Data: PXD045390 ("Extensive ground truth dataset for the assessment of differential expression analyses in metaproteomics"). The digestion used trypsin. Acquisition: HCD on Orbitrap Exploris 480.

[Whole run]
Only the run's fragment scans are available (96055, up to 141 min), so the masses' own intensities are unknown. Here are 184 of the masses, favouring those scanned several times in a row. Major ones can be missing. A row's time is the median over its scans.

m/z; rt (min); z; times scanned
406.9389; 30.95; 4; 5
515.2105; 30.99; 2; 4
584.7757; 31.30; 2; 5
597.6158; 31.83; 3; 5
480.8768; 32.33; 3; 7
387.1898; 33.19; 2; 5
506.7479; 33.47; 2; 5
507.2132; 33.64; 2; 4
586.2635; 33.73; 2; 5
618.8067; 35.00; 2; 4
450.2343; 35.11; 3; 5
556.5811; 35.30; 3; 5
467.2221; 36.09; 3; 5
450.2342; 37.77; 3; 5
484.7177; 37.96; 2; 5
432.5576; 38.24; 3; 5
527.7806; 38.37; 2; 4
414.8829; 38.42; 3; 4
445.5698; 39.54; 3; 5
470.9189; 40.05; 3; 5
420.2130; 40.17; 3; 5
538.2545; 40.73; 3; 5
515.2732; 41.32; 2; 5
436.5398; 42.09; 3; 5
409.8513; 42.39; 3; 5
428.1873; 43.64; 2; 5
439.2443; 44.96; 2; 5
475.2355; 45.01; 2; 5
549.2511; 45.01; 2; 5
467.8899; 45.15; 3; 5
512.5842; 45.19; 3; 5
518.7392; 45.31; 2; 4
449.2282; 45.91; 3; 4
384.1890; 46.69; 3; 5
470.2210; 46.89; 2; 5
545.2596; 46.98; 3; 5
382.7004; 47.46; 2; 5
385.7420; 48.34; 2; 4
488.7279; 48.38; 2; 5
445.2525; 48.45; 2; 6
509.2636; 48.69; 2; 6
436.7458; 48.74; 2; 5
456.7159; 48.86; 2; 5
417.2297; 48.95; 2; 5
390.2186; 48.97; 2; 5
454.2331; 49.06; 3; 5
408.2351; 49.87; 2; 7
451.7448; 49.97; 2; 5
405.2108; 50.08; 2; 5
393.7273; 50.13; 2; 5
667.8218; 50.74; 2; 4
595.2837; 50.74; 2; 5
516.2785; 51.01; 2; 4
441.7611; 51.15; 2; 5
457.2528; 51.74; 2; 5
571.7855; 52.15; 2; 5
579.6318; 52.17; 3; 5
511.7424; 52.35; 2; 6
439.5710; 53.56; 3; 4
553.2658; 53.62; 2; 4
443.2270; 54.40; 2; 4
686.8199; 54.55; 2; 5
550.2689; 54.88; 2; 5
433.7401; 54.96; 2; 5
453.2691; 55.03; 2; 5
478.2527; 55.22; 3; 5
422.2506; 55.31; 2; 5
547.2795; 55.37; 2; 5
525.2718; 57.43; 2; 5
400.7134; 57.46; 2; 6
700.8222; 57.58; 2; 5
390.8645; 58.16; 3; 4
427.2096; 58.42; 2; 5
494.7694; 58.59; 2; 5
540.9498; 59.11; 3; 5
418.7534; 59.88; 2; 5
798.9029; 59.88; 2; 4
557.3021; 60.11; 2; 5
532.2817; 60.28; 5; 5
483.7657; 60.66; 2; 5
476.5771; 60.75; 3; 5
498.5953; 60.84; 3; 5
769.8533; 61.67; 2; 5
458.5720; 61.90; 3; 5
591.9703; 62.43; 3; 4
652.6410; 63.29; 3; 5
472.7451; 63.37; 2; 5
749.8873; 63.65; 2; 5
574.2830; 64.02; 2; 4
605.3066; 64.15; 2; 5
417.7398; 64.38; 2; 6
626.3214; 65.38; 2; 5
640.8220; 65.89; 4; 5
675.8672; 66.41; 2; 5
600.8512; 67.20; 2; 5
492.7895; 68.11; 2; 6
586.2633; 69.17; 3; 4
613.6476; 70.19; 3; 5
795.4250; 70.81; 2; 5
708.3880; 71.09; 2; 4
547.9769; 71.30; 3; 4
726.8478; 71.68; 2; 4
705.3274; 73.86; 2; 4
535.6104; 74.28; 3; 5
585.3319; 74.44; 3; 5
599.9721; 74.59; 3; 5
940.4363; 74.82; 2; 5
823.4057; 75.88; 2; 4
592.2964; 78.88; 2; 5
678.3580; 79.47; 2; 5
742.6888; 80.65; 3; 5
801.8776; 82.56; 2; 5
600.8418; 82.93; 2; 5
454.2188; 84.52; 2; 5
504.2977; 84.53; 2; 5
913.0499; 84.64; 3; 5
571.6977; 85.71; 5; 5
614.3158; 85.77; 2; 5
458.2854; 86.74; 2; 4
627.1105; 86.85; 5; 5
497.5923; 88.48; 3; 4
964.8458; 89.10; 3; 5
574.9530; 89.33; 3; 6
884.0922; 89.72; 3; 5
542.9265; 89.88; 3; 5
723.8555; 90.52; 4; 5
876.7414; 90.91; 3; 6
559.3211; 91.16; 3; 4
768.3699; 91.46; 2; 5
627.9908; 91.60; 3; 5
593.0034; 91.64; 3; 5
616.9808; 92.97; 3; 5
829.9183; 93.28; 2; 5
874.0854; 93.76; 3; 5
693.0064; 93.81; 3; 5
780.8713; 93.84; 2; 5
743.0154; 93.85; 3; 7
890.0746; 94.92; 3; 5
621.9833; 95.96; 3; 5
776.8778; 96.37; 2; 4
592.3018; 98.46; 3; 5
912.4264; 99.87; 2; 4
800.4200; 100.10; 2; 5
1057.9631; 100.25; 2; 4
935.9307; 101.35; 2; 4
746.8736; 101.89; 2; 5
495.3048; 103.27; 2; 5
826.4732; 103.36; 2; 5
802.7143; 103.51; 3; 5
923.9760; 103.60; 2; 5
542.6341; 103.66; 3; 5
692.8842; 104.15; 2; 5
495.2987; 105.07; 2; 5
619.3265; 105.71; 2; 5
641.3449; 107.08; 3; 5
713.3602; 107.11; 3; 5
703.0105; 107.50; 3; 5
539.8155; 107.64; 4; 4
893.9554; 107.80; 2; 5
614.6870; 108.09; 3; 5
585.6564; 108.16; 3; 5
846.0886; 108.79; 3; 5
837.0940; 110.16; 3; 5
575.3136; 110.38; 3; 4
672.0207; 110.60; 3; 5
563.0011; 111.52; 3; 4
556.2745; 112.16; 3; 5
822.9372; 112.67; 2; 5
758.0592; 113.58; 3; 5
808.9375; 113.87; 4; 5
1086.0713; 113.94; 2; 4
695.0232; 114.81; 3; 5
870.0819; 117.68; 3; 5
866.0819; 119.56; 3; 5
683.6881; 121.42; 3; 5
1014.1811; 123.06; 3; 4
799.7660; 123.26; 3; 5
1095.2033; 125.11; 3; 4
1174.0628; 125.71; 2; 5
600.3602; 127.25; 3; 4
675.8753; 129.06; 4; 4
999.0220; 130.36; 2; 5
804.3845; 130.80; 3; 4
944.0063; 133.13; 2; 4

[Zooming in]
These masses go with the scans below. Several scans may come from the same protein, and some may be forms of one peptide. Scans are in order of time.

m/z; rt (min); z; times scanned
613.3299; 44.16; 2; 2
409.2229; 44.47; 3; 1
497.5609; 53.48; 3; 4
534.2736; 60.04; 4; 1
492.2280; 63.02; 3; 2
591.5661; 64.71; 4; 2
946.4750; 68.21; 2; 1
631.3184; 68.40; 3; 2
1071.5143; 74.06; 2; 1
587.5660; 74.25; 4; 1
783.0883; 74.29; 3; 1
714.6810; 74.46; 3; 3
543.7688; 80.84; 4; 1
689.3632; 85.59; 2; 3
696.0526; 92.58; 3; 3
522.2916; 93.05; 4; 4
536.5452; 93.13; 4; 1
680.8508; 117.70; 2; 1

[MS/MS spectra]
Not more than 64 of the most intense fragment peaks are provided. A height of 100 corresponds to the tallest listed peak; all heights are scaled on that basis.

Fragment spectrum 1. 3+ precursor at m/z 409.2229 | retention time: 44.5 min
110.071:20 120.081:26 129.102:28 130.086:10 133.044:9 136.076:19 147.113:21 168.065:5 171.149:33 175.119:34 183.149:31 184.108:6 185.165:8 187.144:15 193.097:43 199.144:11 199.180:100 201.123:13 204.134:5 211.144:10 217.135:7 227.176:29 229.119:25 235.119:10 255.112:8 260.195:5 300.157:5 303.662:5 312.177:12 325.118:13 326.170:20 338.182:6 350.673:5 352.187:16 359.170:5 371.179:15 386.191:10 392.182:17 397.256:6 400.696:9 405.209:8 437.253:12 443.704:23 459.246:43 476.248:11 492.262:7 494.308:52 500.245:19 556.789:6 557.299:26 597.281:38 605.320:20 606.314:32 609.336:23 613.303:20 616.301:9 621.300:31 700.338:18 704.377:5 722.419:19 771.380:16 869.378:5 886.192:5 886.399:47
Fragment assignments:
ion	m/z
imm(H)	110.071
y1-H2O	129.102
y1-NH3	130.086
y1	147.113
a2	199.180
y2	204.134
b2	227.176
internal IDA	300.157
y7++	350.673
y8++	386.191
y4	405.209
y9++	443.704
b9-H2O++	459.246
y5	476.248
y10++	500.245
y11++	556.789
y6	613.303
y7	700.338
y8	771.380
y9-NH3	869.378
y9	886.399
Match: ILIDASHANSGK
How sure: 0.99
Protein: Phospho-2-dehydro-3-deoxyheptonate aldolase (aroG, Q1MFU8, Rhizobium johnstonii)

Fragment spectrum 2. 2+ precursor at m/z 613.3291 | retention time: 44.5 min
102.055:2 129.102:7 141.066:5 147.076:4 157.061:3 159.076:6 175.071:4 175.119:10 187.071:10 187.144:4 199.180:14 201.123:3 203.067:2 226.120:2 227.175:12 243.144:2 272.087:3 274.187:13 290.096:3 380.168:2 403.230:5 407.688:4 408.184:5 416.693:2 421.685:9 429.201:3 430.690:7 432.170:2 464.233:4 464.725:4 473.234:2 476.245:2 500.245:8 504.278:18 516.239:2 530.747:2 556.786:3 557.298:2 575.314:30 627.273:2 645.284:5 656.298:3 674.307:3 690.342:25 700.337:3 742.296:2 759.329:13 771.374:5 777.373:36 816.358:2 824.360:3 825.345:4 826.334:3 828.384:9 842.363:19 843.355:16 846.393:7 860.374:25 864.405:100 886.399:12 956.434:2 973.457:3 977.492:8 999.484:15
Same neutral mass as scan 1, at another charge and at about the same time. Recurring here: that scan's b2, y5, y7, y8, y9, y10++ and y11++.
Fragment assignments:
ion	m/z
y1-H2O	129.102
a2	199.180
b2	227.175
y5	476.245
y10++	500.245
y11++	556.786
y7	700.337
y8	771.374
y9	886.399
y10	999.484
Match: ILIDASHANSGK
How sure: 0.90
Protein: Phospho-2-dehydro-3-deoxyheptonate aldolase (aroG, Q1MFU8, Rhizobium johnstonii)
Looks chimeric with: ADNKSENTLSSDATEVR/3 at m/z 612.96, with y1 175.119, b2 187.071, y2 274.187, y3 403.230, y4 504.278, b5 516.239, y5 575.314, b6 645.284, y6 690.342, b7 759.329, y7 777.373, b8 860.374, y8 864.405, b9 973.457, y9 977.492

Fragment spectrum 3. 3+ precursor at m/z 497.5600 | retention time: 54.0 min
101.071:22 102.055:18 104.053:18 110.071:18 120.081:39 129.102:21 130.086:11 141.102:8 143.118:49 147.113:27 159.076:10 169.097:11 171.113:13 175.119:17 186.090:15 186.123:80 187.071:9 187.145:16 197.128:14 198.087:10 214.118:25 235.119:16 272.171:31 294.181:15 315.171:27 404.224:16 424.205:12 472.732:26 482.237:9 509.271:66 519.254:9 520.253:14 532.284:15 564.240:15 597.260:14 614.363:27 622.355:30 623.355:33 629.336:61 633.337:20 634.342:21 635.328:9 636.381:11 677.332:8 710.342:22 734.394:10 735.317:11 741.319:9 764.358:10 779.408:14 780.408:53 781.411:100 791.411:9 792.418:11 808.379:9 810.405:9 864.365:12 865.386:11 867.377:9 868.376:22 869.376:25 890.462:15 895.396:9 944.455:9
Fragment assignments:
ion	m/z
imm(M)	104.053
imm(H)	110.071
a2	143.118
b2	171.113
y1	175.119
y7++	424.205
y8++	472.732
y4	482.237
y5	597.260
y6	710.342
y8	944.455
Match: GLM[Oxidation]NDPHLDGSYR
How sure: 0.99
Protein: Phospho-2-dehydro-3-deoxyheptonate aldolase (aroG, Q1MFU8, Rhizobium johnstonii)

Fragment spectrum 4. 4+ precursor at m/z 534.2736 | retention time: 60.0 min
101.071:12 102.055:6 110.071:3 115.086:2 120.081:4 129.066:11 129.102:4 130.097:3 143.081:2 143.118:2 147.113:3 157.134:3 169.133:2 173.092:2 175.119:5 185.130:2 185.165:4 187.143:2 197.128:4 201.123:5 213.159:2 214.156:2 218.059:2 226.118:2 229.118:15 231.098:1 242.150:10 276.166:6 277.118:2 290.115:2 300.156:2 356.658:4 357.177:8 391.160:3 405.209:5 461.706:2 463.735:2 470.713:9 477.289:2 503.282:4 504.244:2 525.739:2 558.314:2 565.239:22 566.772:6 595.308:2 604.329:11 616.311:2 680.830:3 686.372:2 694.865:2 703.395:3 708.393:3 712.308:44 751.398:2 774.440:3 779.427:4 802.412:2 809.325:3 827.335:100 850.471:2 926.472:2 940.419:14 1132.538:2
Fragment assignments:
ion	m/z
imm(E)	102.055
y1-H2O	129.102
y1	147.113
b3-NH3	226.118
y5	503.282
b11++	566.772
y6	604.329
b12++	616.311
b13++	680.830
y7-NH3	686.372
y7	703.395
y8	774.440
b11	1132.538
Match: GGKRPSYEAADVEAVTGEAVK
How sure: 0.90
Protein: Phospho-2-dehydro-3-deoxyheptonate aldolase (aroG, Q1MFU8, Rhizobium johnstonii)
Looks chimeric with: GAIDFC[Carbamidomethyl]ETR/2 at m/z 534.74, with b2 129.066, y1 175.119, b3 242.150, y2 276.166, b4 357.177, y3 405.209, b5 504.244, y4 565.239, y5 712.308, y6 827.335, y7 940.419

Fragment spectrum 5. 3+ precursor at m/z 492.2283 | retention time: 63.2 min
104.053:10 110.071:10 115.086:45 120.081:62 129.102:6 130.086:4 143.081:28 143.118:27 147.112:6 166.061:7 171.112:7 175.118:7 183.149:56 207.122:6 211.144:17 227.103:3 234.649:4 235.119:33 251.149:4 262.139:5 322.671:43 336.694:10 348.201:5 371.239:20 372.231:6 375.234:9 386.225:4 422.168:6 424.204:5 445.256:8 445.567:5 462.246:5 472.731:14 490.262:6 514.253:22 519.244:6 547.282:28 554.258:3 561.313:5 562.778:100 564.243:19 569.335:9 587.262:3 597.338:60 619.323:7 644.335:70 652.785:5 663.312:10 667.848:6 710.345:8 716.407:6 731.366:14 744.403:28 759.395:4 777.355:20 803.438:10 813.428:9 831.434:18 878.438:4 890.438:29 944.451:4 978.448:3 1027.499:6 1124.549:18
Against scan 3, this peptide measures about 16.00 Da lighter. The peaks in common include that scan's b2, y1, y6, y7++, y8 and y8++.
Fragment assignments:
ion	m/z
imm(M)	104.053
imm(H)	110.071
a2	143.118
b2	171.112
y1	175.118
y7++	424.204
y8++	472.731
y10++	587.262
y11++	652.785
y6	710.345
y8	944.451
Match: GLMNDPHLDGSYR
How sure: 0.90
Protein: Phospho-2-dehydro-3-deoxyheptonate aldolase (aroG, Q1MFU8, Rhizobium johnstonii)
Looks chimeric with: AAPIPHLNVAAC[Carbamidomethyl]DK/3 at m/z 492.92, with b2 143.081, y1 147.112, y2 262.139, y3 422.168, y5 564.243, y6 663.312, y7 777.355, y8 890.438, y9 1027.499, y10 1124.549

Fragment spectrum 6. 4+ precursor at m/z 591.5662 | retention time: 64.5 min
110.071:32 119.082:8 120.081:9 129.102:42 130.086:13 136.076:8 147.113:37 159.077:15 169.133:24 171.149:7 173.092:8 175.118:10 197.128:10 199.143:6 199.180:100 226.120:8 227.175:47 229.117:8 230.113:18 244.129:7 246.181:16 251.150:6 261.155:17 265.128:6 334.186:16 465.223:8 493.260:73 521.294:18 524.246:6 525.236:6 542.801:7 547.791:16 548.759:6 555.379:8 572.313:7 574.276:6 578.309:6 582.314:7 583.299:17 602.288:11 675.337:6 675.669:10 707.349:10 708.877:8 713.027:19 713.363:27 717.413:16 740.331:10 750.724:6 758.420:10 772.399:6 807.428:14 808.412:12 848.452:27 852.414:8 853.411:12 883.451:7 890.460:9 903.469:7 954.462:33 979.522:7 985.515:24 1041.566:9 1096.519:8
Fragment assignments:
ion	m/z
imm(H)	110.071
y1-H2O	129.102
y1-NH3	130.086
y1	147.113
a2	199.180
b2	227.175
y2	246.181
y9++	521.294
y5	555.379
y19+++	675.337
y19+++ iso1	675.669
y20+++	713.027
y20+++ iso1	713.363
y21+++	750.724
y15++	807.428
y9	1041.566
Match: ILIDASHANSGKDPM[Oxidation]NQPLVVK
How sure: 0.90
Protein: Phospho-2-dehydro-3-deoxyheptonate aldolase (aroG, Q1MFU8, Rhizobium johnstonii)

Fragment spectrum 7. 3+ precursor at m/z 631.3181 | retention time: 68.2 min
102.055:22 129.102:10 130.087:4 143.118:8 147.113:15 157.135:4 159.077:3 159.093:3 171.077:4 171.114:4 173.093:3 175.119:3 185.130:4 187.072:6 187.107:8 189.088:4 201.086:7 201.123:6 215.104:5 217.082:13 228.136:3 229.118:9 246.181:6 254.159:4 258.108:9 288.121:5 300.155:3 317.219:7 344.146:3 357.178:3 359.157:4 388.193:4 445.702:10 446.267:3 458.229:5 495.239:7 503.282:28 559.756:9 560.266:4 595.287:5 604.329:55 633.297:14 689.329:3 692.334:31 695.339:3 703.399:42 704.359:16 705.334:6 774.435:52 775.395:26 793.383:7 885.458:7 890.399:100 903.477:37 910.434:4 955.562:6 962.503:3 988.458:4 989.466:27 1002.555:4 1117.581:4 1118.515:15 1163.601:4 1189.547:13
Against scan 4, the neutral mass is about 242.13 Da lighter. Recurring here: that scan's y1, y5, y6, y7 and y8. Moved by the same mass, divided by the ion's charge: that scan's b11 to 890.399 (b8 here), b11++ to 445.702 (b8++ here), b12++ to 495.239 (b9++ here), b13++ to 559.756 (b10++ here).
Fragment assignments:
ion	m/z
imm(E)	102.055
y1-H2O	129.102
y1-NH3	130.087
internal AV-CO	143.118
y1	147.113
internal TG	159.077
internal AV	171.114
internal EA-CO	173.093
internal AD	187.072
internal DV-CO	187.107
internal EA	201.086
internal VT	201.123
internal DV	215.104
internal VE	229.118
y2	246.181
b2	254.159
internal AAD	258.108
internal TGE	288.121
internal VEA	300.155
y3	317.219
internal DVE	344.146
internal AADV	357.178
internal TGEA	359.157
b7++	388.193
b8++	445.702
y4	446.267
b9++	495.239
y5	503.282
b10++	559.756
b11++	595.287
y6	604.329
b5	633.297
b13++	695.339
y7	703.399
y8	774.435
y9-H2O	885.458
b8	890.399
y9	903.477
b9	989.466
y10	1002.555
y11	1117.581
b10	1118.515
b11	1189.547
Match: RPSYEAADVEAVTGEAVK
How sure: 0.99
Protein: Phospho-2-dehydro-3-deoxyheptonate aldolase (aroG, Q1MFU8, Rhizobium johnstonii)

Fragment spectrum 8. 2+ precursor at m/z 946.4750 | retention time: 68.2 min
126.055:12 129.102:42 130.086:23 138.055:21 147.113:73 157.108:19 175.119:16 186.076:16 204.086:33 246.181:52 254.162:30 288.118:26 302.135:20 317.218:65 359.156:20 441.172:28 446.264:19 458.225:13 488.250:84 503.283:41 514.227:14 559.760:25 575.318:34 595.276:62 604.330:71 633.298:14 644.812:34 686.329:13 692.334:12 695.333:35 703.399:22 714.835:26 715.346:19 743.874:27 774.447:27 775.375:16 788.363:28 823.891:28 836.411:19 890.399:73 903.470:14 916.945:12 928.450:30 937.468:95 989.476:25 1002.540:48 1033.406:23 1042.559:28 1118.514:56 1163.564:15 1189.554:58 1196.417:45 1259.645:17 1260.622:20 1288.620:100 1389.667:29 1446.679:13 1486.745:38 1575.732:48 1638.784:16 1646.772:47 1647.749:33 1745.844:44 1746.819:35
Same neutral mass as scan 7, at another charge and at about the same time. Shared peaks include that scan's y3, y4, y5, y6, y7, y8, y9 and y10.
Fragment assignments:
ion	m/z
y1-H2O	129.102
y1-NH3	130.086
y1	147.113
y2	246.181
b2	254.162
internal TGE	288.118
y3	317.218
internal TGEA	359.156
y4	446.264
y5	503.283
b10++	559.760
b11++	595.276
y6	604.330
b5	633.298
b12++	644.812
b6-H2O	686.329
b13++	695.333
y7	703.399
b14-H2O++	714.835
y8	774.447
b7	775.375
b15++	788.363
b16++	823.891
b8	890.399
y9	903.470
p-H2O++	937.468
b9	989.476
y10	1002.540
b10	1118.514
b11	1189.554
y13	1259.645
a12	1260.622
b12	1288.620
b13	1389.667
b14	1446.679
b15	1575.732
y16	1638.784
b16	1646.772
b17	1745.844
Match: RPSYEAADVEAVTGEAVK
How sure: 0.99
Protein: Phospho-2-dehydro-3-deoxyheptonate aldolase (aroG, Q1MFU8, Rhizobium johnstonii)

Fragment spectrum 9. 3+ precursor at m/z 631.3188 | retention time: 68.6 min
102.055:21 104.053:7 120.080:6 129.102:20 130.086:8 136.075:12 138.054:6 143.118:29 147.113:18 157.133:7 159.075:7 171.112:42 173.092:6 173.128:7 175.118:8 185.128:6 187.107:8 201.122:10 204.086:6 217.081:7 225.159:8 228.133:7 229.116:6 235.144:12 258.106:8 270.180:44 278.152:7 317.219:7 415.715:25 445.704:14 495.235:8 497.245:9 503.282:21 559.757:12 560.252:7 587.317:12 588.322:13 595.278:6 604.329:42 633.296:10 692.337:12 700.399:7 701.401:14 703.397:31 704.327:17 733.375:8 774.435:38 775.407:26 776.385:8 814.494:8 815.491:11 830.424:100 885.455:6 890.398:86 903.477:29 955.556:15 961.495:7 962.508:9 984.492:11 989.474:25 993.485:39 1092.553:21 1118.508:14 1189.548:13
The same neutral mass as scan 8, in a different charge state and at about the same time. Recurring here: that scan's b11++, y1, y3, y5, y6, y7, y8 and y9.
Fragment assignments:
ion	m/z
imm(E)	102.055
y1-H2O	129.102
y1-NH3	130.086
imm(Y)	136.075
y1	147.113
internal AAD	258.106
y3	317.219
b8++	445.704
b9++	495.235
y5	503.282
b10++	559.757
b11++	595.278
y6	604.329
b5	633.296
y7	703.397
y8	774.435
y15++	776.385
b8	890.398
y9	903.477
b9	989.474
b10	1118.508
b11	1189.548
Match: RPSYEAADVEAVTGEAVK
How sure: 0.99
Protein: Phospho-2-dehydro-3-deoxyheptonate aldolase (aroG, Q1MFU8, Rhizobium johnstonii)
Looks chimeric with: AVVYPTVDDGVK/2 at m/z 631.84, with b2 171.112, b3 270.180, y7 733.375, y8 830.424, y9 993.485, y10 1092.553

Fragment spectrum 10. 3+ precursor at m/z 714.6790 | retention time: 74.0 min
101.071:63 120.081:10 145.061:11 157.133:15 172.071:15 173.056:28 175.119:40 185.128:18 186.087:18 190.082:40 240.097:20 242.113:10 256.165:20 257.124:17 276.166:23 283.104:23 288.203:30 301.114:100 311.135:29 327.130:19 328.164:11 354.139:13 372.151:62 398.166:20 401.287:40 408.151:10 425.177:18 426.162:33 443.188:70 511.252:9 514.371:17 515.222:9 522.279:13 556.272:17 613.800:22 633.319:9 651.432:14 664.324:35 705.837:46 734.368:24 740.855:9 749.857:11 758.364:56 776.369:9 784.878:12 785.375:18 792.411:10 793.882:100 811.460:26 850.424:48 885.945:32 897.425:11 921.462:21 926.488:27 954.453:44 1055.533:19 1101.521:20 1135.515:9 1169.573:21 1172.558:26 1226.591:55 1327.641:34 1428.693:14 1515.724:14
Fragment assignments:
ion	m/z
imm(Q)	101.071
a2	145.061
internal AI-CO	157.133
internal GN	172.071
b2	173.056
y1	175.119
internal AI	185.128
internal GQ	186.087
internal AAI	256.165
b3-H2O	283.104
y2	288.203
b3	301.114
b4-H2O	354.139
b4	372.151
y3	401.287
b5-H2O	425.177
b5-NH3	426.162
b5	443.188
y4	514.371
b6	556.272
y10++	613.800
y5	651.432
y11++	664.324
y12-H2O++	705.837
y13-NH3++	749.857
y13++	758.364
y14-H2O++	784.878
y14-NH3++	785.375
y14++	793.882
y6	811.460
y15++	850.424
y16++	885.945
y17++	921.462
y7	926.488
y8	1055.533
y9	1169.573
y10	1226.591
y11	1327.641
y12	1428.693
y13	1515.724
Match: DGQAAIASTTGNEDC[Carbamidomethyl]HIILR
How sure: 0.99
Protein: Phospho-2-dehydro-3-deoxyheptonate aldolase (aroG, Q1MFU8, Rhizobium johnstonii)
Looks chimeric with: QQAFGYTLEDTR/2 at m/z 714.84, with b2 257.124, y2 276.166, b3 328.164, y5 633.319, y6 734.368, y7 897.425, y8 954.453, y9 1101.521, y10 1172.558

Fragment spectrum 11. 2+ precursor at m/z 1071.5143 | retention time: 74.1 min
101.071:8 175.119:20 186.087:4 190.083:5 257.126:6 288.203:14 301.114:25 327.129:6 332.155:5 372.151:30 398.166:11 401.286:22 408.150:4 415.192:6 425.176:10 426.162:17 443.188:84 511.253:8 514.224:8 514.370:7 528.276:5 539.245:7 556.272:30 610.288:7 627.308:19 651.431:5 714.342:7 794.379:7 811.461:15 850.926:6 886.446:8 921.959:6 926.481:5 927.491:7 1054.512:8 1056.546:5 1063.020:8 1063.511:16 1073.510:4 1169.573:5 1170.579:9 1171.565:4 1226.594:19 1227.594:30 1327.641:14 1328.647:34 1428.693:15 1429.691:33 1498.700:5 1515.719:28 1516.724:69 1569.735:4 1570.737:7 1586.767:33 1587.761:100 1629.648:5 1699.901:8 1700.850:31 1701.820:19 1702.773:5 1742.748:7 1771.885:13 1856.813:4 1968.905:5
The same neutral mass as scan 10, in a different charge state and at about the same time. Recurring here: that scan's y5, y6, y7, y9, y10, y11, y12 and y13.
Fragment assignments:
ion	m/z
imm(Q)	101.071
y1	175.119
internal GQ	186.087
internal GQA	257.126
y2	288.203
b3	301.114
b4	372.151
y3	401.286
a5	415.192
b5-H2O	425.176
b5-NH3	426.162
b5	443.188
y4	514.370
a6	528.276
b6-NH3	539.245
b6	556.272
b7-NH3	610.288
b7	627.308
y5	651.431
b8	714.342
y6	811.461
y7	926.481
y9	1169.573
y10	1226.594
y11	1327.641
y12	1428.693
y13-NH3	1498.700
y13	1515.719
y14-NH3	1569.735
y14-NH3 iso1	1570.737
y14	1586.767
Match: DGQAAIASTTGNEDC[Carbamidomethyl]HIILR
How sure: 0.99
Protein: Phospho-2-dehydro-3-deoxyheptonate aldolase (aroG, Q1MFU8, Rhizobium johnstonii)

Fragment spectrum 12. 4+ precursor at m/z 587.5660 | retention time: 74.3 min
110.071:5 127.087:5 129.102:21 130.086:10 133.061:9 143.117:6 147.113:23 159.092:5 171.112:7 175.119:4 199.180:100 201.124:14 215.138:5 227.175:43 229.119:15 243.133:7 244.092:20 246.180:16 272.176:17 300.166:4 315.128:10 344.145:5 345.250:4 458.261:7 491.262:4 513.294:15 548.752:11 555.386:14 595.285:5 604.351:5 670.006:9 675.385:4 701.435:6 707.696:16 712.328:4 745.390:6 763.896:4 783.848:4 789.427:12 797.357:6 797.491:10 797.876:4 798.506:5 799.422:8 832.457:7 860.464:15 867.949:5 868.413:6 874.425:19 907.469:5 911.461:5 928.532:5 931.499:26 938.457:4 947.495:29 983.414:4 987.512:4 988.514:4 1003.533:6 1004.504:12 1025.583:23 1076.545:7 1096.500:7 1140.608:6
Relative to scan 6, the neutral mass is about 16.00 Da lighter. Recurring here: that scan's b2, y1, y2 and y5. Moved by the same mass, divided by the ion's charge: that scan's y9 to 1025.583, y9++ to 513.294, y15++ to 799.422, y19+++ to 670.006, y20+++ to 707.696.
Fragment assignments:
ion	m/z
imm(H)	110.071
y1-H2O	129.102
y1-NH3	130.086
y1	147.113
a2	199.180
internal ID-CO	201.124
b2	227.175
internal ID	229.119
y2	246.180
y3	345.250
y9++	513.294
y5	555.386
y19+++	670.006
y20+++	707.696
y21+++	745.390
y14++	763.896
y7	797.491
y15++	799.422
y16++	867.949
y17++	911.461
y8	928.532
y19++	1004.504
y9	1025.583
y10	1140.608
Match: ILIDASHANSGKDPMNQPLVVK
How sure: 0.99
Protein: Phospho-2-dehydro-3-deoxyheptonate aldolase (aroG, Q1MFU8, Rhizobium johnstonii)

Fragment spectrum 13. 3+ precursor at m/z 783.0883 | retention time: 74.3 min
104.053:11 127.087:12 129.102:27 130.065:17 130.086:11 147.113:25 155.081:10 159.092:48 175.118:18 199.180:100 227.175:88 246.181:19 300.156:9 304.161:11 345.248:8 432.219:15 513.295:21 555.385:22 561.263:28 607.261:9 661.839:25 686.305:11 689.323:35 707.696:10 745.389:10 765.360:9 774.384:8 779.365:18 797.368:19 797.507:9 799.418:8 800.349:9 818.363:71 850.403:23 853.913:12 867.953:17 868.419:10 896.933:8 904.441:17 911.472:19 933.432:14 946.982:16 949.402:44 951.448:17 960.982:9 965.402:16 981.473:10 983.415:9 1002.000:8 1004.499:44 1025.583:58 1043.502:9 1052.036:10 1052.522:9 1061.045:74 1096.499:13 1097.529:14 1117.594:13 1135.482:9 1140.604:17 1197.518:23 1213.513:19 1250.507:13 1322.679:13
Same neutral mass as scan 12, in a different charge state and at about the same time. The peaks in common include that scan's y9++, y10, y15++, y16++, y17++, y19++, y20+++ and y21+++.
Fragment assignments:
ion	m/z
imm(M)	104.053
y1-H2O	129.102
y1-NH3	130.086
y1	147.113
a2	199.180
b2	227.175
y2	246.181
y3	345.248
y9++	513.295
y5	555.385
b13++	661.839
y20+++	707.696
y21+++	745.389
y15++	799.418
y16++	867.953
b17++	896.933
y17++	911.472
y18++	946.982
b19++	1002.000
y19++	1004.499
y9	1025.583
y20-H2O++	1052.036
y20-NH3++	1052.522
y20++	1061.045
y21++	1117.594
y10	1140.604
b13	1322.679
Match: ILIDASHANSGKDPMNQPLVVK
How sure: 0.99
Protein: Phospho-2-dehydro-3-deoxyheptonate aldolase (aroG, Q1MFU8, Rhizobium johnstonii)
Looks chimeric with: IGEVHDGAATM[Oxidation]DWMEQEQER/3 at m/z 783.34, with y1 175.118, b3 300.156, y2 304.161, y3 432.219, y4 561.263, y5 689.323, b8 779.365, y6 818.363, b9 850.403, y7 949.402, b10 951.448, y8 1135.482, b12 1213.513, y9 1250.507

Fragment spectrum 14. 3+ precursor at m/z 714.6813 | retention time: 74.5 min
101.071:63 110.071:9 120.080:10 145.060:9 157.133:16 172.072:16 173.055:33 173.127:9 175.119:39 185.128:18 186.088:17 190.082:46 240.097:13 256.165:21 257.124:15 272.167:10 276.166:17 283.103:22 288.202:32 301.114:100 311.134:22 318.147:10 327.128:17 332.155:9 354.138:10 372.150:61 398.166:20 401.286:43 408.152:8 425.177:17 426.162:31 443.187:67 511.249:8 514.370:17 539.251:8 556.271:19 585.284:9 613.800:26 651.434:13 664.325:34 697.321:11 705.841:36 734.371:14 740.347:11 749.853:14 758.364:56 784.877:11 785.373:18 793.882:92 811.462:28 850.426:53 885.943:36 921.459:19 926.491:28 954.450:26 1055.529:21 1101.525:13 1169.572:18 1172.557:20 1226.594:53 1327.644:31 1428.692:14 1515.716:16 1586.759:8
Same precursor as scan 10 and at about the same time. Recurring here: scan 10's y11++, y12, y13, y13++, y14++, y15++, y16++ and y17++.
Fragment assignments:
ion	m/z
imm(Q)	101.071
imm(H)	110.071
a2	145.060
internal AI-CO	157.133
internal GN	172.072
b2	173.055
y1	175.119
internal AI	185.128
internal GQ	186.088
internal AAI	256.165
internal GQA	257.124
b3-H2O	283.103
y2	288.202
b3	301.114
b4-H2O	354.138
b4	372.150
y3	401.286
b5-H2O	425.177
b5-NH3	426.162
b5	443.187
y4	514.370
b6-NH3	539.251
b6	556.271
y9++	585.284
y10++	613.800
y5	651.434
y11++	664.325
b8-NH3	697.321
y12-H2O++	705.841
y13-NH3++	749.853
y13++	758.364
y14-H2O++	784.877
y14-NH3++	785.373
y14++	793.882
y6	811.462
y15++	850.426
y16++	885.943
y17++	921.459
y7	926.491
y8	1055.529
y9	1169.572
y10	1226.594
y11	1327.644
y12	1428.692
y13	1515.716
y14	1586.759
Match: DGQAAIASTTGNEDC[Carbamidomethyl]HIILR
How sure: 0.99
Protein: Phospho-2-dehydro-3-deoxyheptonate aldolase (aroG, Q1MFU8, Rhizobium johnstonii)

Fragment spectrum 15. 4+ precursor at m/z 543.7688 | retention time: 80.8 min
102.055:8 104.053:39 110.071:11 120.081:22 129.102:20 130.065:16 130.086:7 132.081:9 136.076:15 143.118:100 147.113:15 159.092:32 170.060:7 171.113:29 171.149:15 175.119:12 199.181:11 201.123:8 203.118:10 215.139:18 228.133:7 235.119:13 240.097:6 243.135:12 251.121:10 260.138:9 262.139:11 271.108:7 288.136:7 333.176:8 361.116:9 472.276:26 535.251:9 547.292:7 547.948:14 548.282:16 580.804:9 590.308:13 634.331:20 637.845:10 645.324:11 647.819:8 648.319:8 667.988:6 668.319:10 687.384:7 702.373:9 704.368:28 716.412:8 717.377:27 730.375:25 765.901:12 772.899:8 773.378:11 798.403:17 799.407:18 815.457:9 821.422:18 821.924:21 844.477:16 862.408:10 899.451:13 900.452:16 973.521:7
Compared with scan 5, this peptide measures about 697.38 Da heavier. The peaks in common include that scan's b2 and y1. Shifted by that mass, divided by the ion's charge: that scan's y7++ to 772.899 (y13++ here), y8++ to 821.422 (y14++ here).
Fragment assignments:
ion	m/z
imm(E)	102.055
imm(M)	104.053
imm(H)	110.071
imm(Y)	136.076
a2	143.118
b2	171.113
y1	175.119
internal MND	361.116
y14+++	547.948
y14+++ iso1	548.282
y10++	590.308
y11++	647.819
y11++ iso1	648.319
y17+++	667.988
y17+++ iso1	668.319
y12++	704.368
y13++	772.899
y14++	821.422
y14++ iso1	821.924
Match: GLMNDPHLDGSYRIEEGLR
How sure: 0.90
Protein: Phospho-2-dehydro-3-deoxyheptonate aldolase (aroG, Q1MFU8, Rhizobium johnstonii)

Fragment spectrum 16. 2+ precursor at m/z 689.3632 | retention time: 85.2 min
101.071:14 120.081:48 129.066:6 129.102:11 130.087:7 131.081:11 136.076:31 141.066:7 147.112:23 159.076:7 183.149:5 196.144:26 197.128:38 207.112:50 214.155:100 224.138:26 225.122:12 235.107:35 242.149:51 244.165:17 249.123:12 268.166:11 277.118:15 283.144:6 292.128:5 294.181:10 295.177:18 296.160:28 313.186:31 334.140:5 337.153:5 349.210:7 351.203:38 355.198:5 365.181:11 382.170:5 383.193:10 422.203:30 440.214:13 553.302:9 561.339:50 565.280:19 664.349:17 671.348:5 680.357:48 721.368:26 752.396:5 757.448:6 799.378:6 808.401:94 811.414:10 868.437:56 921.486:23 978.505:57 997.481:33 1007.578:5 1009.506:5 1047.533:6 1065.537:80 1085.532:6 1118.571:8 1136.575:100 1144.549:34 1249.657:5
Fragment assignments:
ion	m/z
a1	101.071
imm(F)	120.081
y1-H2O	129.102
y1-NH3	130.087
internal AS-CO	131.081
internal AS-H2O	141.066
y1	147.112
internal AS	159.076
a2	214.155
b2-H2O	224.138
b2-NH3	225.122
b2	242.149
internal PIG	268.166
y2	294.181
b3-H2O	295.177
b3-NH3	296.160
b3	313.186
y3	351.203
b4-NH3	383.193
b5-NH3	440.214
b6-NH3	553.302
y5	561.339
p-H2O++	680.357
y6	721.368
b8-H2O	799.378
y7	808.401
y8	921.486
y9	978.505
b10-H2O	1009.506
y10-H2O	1047.533
y10	1065.537
y11-H2O	1118.571
y11	1136.575
y12	1249.657
Match: QLASGLSC[Carbamidomethyl]PIGFK
How sure: 0.99
Protein: Phospho-2-dehydro-3-deoxyheptonate aldolase (aroG, Q1MFU8, Rhizobium johnstonii)
Looks chimeric with: AYFEGFVSETTK/2 at m/z 689.83, with b2 235.107, y3 349.210, y5 565.280, y6 664.349, y7 811.414, y8 868.437, y9 997.481, y10 1144.549

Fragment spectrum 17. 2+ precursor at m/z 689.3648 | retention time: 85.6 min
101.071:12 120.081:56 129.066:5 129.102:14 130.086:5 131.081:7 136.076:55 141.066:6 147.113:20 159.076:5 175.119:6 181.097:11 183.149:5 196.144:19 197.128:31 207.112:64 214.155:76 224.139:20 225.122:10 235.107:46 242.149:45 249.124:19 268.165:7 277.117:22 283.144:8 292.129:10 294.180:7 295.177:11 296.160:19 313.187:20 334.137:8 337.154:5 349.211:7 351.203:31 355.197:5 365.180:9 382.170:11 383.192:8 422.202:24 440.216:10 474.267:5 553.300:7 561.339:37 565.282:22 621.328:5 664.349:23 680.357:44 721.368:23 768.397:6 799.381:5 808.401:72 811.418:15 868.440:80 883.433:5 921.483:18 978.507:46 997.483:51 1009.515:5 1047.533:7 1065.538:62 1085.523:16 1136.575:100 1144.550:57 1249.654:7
The same precursor as scan 16 and at about the same time. Recurring here: that scan's y5, y6, y7, y8, y9, y10, y11 and y12.
Fragment assignments:
ion	m/z
a1	101.071
imm(F)	120.081
y1-H2O	129.102
y1-NH3	130.086
internal AS-CO	131.081
internal AS-H2O	141.066
y1	147.113
internal AS	159.076
a2	214.155
b2-H2O	224.139
b2-NH3	225.122
b2	242.149
internal PIG	268.165
y2	294.180
b3-H2O	295.177
b3-NH3	296.160
b3	313.187
y3	351.203
b4-NH3	383.192
b5-NH3	440.216
b6-NH3	553.300
y5	561.339
p-H2O++	680.357
y6	721.368
b8-H2O	799.381
y7	808.401
y8	921.483
y9	978.507
b10-H2O	1009.515
y10-H2O	1047.533
y10	1065.538
y11	1136.575
y12	1249.654
Match: QLASGLSC[Carbamidomethyl]PIGFK
How sure: 0.99
Protein: Phospho-2-dehydro-3-deoxyheptonate aldolase (aroG, Q1MFU8, Rhizobium johnstonii)
Looks chimeric with: AYFEGFVSETTK/2 at m/z 689.83, with b2 235.107, y5 565.282, y6 664.349, y7 811.418, y8 868.440, y9 997.483, y10 1144.550

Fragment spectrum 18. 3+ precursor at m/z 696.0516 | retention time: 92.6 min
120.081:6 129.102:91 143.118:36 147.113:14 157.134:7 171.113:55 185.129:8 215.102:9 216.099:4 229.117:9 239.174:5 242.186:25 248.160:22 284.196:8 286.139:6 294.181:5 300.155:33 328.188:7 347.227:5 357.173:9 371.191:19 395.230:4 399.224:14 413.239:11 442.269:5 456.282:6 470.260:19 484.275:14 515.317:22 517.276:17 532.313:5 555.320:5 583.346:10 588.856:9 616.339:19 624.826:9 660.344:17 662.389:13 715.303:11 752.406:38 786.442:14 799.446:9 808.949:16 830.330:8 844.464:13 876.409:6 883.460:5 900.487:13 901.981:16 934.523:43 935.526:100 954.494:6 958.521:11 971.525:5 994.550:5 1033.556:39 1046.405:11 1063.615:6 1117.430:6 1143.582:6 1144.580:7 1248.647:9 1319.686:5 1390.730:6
Fragment assignments:
ion	m/z
imm(F)	120.081
y1-H2O	129.102
a2	143.118
y1	147.113
internal AL-CO	157.134
b2	171.113
internal AL	185.129
internal SQ	216.099
internal LD	229.117
y2	248.160
b3	284.196
internal ALD	300.155
y3	347.227
internal ALDA	371.191
b4	399.224
internal LDAI	413.239
a5	442.269
b5	470.260
y5	515.317
b6	583.346
y11++	624.826
y12++	660.344
y6	662.389
y14++	752.406
y7	799.446
y15++	808.949
y16++	844.464
y17++	901.981
y18++	958.521
y9	1033.556
y10-NH3	1144.580
y11	1248.647
y12	1319.686
y13	1390.730
Match: VALDAILAASQPHHFPAVTK
How sure: 0.99
Protein: Phospho-2-dehydro-3-deoxyheptonate aldolase (aroG, Q1MFU8, Rhizobium johnstonii)
Looks chimeric with: HDYEGLDTDAANGLVDNLR/3 at m/z 696.66, with y4 517.276, y5 616.339, b6 715.303, y7 786.442, b7 830.330, y8 900.487, y9 971.525, b9 1046.405

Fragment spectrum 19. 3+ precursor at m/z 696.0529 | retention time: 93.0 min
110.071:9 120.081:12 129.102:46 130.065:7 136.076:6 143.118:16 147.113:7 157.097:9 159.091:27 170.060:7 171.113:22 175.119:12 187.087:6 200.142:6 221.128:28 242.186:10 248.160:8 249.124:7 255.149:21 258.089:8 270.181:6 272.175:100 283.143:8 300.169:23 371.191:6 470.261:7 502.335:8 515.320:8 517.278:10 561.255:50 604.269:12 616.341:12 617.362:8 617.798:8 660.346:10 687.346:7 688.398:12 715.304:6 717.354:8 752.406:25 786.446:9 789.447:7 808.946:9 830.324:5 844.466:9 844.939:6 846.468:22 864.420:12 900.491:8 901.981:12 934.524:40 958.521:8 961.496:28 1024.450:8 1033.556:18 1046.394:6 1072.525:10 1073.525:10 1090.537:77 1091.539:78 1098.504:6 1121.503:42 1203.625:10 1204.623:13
Same precursor as scan 18 and at about the same time. Recurring here: scan 18's y5, y9, y12++, y14++, y15++, y16++, y17++ and y18++.
Fragment assignments:
ion	m/z
imm(H)	110.071
imm(F)	120.081
y1-H2O	129.102
a2	143.118
y1	147.113
b2	171.113
y2	248.160
b5	470.261
y5	515.320
y9++	517.278
y12++	660.346
y13-NH3++	687.346
y14++	752.406
y15++	808.946
y16++	844.466
y17++	901.981
y18++	958.521
y9	1033.556
Match: VALDAILAASQPHHFPAVTK
How sure: 0.99
Protein: Phospho-2-dehydro-3-deoxyheptonate aldolase (aroG, Q1MFU8, Rhizobium johnstonii)
Looks chimeric with: WIEDGTADTILR/2 at m/z 695.35, with y1 175.119, b2 300.169, y4 502.335, y5 617.362, y6 688.398, y7 789.447, y8 846.468, y9 961.496, y10 1090.537, y11 1203.625

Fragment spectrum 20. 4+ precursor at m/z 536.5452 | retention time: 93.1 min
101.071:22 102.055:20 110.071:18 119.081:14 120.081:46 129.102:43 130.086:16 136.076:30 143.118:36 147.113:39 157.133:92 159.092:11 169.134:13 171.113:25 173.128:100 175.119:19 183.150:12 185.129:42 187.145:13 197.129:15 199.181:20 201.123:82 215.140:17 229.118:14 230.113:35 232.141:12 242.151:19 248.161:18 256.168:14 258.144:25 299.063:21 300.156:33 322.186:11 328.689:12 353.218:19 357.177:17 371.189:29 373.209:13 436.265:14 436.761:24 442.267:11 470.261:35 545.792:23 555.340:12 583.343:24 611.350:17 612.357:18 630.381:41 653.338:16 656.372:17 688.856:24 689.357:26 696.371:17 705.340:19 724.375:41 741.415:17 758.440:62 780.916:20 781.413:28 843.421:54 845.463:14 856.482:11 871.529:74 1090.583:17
Compared with scan 19, this peptide measures about 57.01 Da heavier. Recurring here: that scan's b2, b5, y1 and y2. Shifted by that mass, divided by the ion's charge: that scan's y9 to 1090.583, y9++ to 545.792, y12++ to 688.856, y14++ to 780.916.
Fragment assignments:
ion	m/z
imm(Q)	101.071
imm(H)	110.071
imm(F)	120.081
y1-H2O	129.102
y1-NH3	130.086
a2	143.118
y1	147.113
b2	171.113
y4-NH3++	201.123
internal AAS	230.113
y2	248.161
internal ALD	300.156
internal ALDA	371.189
a5	442.267
b5	470.261
y9++	545.792
b6	583.343
y11++	653.338
y12++	688.856
y12++ iso1	689.357
y13++	724.375
y14++	780.916
y14++ iso1	781.413
y9	1090.583
Match: VALDAILAASQPHH[Carbamidomethyl]FPAVTK
How sure: 0.55
Next best: VALDAILAASQPH[Carbamidomethyl]HFPAVTK - 0.15
Protein: Phospho-2-dehydro-3-deoxyheptonate aldolase (aroG, Q1MFU8, Rhizobium johnstonii), if the peptide is right

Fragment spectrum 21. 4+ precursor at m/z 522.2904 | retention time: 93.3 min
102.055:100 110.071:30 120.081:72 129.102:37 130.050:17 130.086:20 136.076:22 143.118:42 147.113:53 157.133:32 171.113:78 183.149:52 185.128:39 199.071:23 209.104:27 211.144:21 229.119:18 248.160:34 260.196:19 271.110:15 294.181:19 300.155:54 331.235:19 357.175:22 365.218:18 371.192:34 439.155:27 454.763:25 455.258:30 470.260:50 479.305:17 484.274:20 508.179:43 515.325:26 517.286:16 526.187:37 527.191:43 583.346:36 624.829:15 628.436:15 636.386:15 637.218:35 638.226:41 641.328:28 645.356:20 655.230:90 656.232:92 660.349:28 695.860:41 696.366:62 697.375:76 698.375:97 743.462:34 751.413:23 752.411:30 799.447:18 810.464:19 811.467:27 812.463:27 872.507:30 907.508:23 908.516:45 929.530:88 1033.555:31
Same neutral mass as scan 18, at another charge. Recurring here: that scan's y1, y2, y5, y7, y9, y11++, y12++ and y14++.
Fragment assignments:
ion	m/z
imm(H)	110.071
imm(F)	120.081
y1-H2O	129.102
y1-NH3	130.086
a2	143.118
y1	147.113
b2	171.113
y2	248.160
internal ALD	300.155
internal ALDA	371.192
b5	470.260
y5	515.325
y9++	517.286
b6	583.346
y11++	624.829
y6-NH3	645.356
y12++	660.349
y13++	695.860
y13++ iso1	696.366
y14++	752.411
y7	799.447
y9	1033.555
Match: VALDAILAASQPHHFPAVTK
How sure: 0.99
Protein: Phospho-2-dehydro-3-deoxyheptonate aldolase (aroG, Q1MFU8, Rhizobium johnstonii)
Looks chimeric with: HADDSEPLSMLAFK/3 at m/z 520.92, with b2 209.104, y2 294.181, y3 365.218, b4 439.155, b5 526.187, b6 655.230

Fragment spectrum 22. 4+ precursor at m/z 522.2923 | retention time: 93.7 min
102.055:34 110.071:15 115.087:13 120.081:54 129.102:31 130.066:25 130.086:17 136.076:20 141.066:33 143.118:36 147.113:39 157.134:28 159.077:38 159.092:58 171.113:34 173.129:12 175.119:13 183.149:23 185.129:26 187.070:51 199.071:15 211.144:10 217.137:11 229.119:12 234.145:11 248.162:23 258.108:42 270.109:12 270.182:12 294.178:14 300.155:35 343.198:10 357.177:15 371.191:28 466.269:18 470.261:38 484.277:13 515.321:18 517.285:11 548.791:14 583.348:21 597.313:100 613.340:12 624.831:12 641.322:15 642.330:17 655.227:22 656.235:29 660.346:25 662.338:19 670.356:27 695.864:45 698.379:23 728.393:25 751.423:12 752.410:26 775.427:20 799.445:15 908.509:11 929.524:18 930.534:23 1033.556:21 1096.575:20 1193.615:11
The same neutral mass as scan 19, at another charge. Recurring here: that scan's b5, y1, y2, y5, y9, y9++, y12++ and y14++.
Fragment assignments:
ion	m/z
imm(H)	110.071
imm(F)	120.081
y1-H2O	129.102
y1-NH3	130.086
a2	143.118
y1	147.113
b2	171.113
y2	248.162
internal ALD	300.155
internal LAAS	343.198
internal ALDA	371.191
b5	470.261
y5	515.321
y9++	517.285
b6	583.348
y11++	624.831
y12++	660.346
y13++	695.864
y14++	752.410
y7	799.445
y9	1033.556
Match: VALDAILAASQPHHFPAVTK
How sure: 0.99
Protein: Phospho-2-dehydro-3-deoxyheptonate aldolase (aroG, Q1MFU8, Rhizobium johnstonii)

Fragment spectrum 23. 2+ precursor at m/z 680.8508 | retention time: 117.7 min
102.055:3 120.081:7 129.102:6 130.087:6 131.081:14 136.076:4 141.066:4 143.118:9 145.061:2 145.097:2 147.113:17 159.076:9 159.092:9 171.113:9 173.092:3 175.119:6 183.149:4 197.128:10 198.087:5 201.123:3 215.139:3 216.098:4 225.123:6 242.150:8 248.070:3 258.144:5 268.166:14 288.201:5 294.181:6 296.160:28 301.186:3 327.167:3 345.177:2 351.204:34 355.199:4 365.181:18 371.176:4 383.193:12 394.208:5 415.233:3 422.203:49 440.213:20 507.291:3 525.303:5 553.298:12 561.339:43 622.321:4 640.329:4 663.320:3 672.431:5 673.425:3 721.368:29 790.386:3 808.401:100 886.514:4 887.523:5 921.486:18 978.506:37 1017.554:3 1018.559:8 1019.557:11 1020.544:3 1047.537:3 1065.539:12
Compared with scan 16, this peptide measures about 17.02 Da lighter. The peaks in common include scan 16's y2, y3, y5, y6, y7, y8, y9 and y10. Moved by the same mass: scan 16's b2 to 225.123, b3 to 296.160.
Fragment assignments:
ion	m/z
imm(F)	120.081
y1-H2O	129.102
y1-NH3	130.087
internal AS-CO	131.081
internal AS-H2O	141.066
internal GL-CO	143.118
internal SG	145.061
y1	147.113
internal AS	159.076
internal GL	171.113
a2	197.128
internal ASG-H2O	198.087
internal LS	201.123
internal ASG	216.098
b2	225.123
internal SC[Carbamidomethyl]	248.070
internal SGL	258.144
a3	268.166
y2	294.181
b3	296.160
internal SGLS	345.177
y3	351.204
a4	355.199
b4-H2O	365.181
internal C[Carbamidomethyl]PI	371.176
b4	383.193
internal PIGF	415.233
b5-H2O	422.203
b5	440.213
a6	525.303
b6	553.298
y5	561.339
b7-H2O	622.321
b7	640.329
y6	721.368
y7-H2O	790.386
y7	808.401
y8	921.486
y9	978.506
y10-H2O	1047.537
y10	1065.539
Match: [Gln->pyro-Glu]-QLASGLSC[Carbamidomethyl]PIGFK
How sure: 0.99
Protein: Phospho-2-dehydro-3-deoxyheptonate aldolase (aroG, Q1MFU8, Rhizobium johnstonii)

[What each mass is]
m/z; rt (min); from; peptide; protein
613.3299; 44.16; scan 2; ILIDASHANSGK; aroG
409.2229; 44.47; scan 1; ILIDASHANSGK; aroG
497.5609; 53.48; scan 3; GLM[Oxidation]NDPHLDGSYR; aroG
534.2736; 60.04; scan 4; GGKRPSYEAADVEAVTGEAVK; aroG
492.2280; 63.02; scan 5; GLMNDPHLDGSYR; aroG
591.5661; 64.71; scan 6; ILIDASHANSGKDPM[Oxidation]NQPLVVK; aroG
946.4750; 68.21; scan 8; RPSYEAADVEAVTGEAVK; aroG
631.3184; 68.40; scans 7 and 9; RPSYEAADVEAVTGEAVK; aroG
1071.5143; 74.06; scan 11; DGQAAIASTTGNEDC[Carbamidomethyl]HIILR; aroG
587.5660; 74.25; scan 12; ILIDASHANSGKDPMNQPLVVK; aroG
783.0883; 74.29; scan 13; ILIDASHANSGKDPMNQPLVVK; aroG
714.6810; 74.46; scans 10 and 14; DGQAAIASTTGNEDC[Carbamidomethyl]HIILR; aroG
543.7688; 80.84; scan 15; GLMNDPHLDGSYRIEEGLR; aroG
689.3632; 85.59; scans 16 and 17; QLASGLSC[Carbamidomethyl]PIGFK; aroG
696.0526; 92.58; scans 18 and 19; VALDAILAASQPHHFPAVTK; aroG
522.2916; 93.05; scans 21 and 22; VALDAILAASQPHHFPAVTK; aroG
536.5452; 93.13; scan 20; VALDAILAASQPHH[Carbamidomethyl]FPAVTK (uncertain); aroG, if the peptide is right
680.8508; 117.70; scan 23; [Gln->pyro-Glu]-QLASGLSC[Carbamidomethyl]PIGFK; aroG

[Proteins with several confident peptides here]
- Scans 1, 2, 3, 4, 5, 6, 7, 8, 9, 10, 11, 12, 13, 14, 15, 16, 17, 18, 19, 21, 22 and 23: 9 peptides of Phospho-2-dehydro-3-deoxyheptonate aldolase (aroG, Q1MFU8, Rhizobium johnstonii). These scans cover residues 106-124, 174-186, 195-255 and 262-283 of its 353 residues. Scan 20 may belong here too.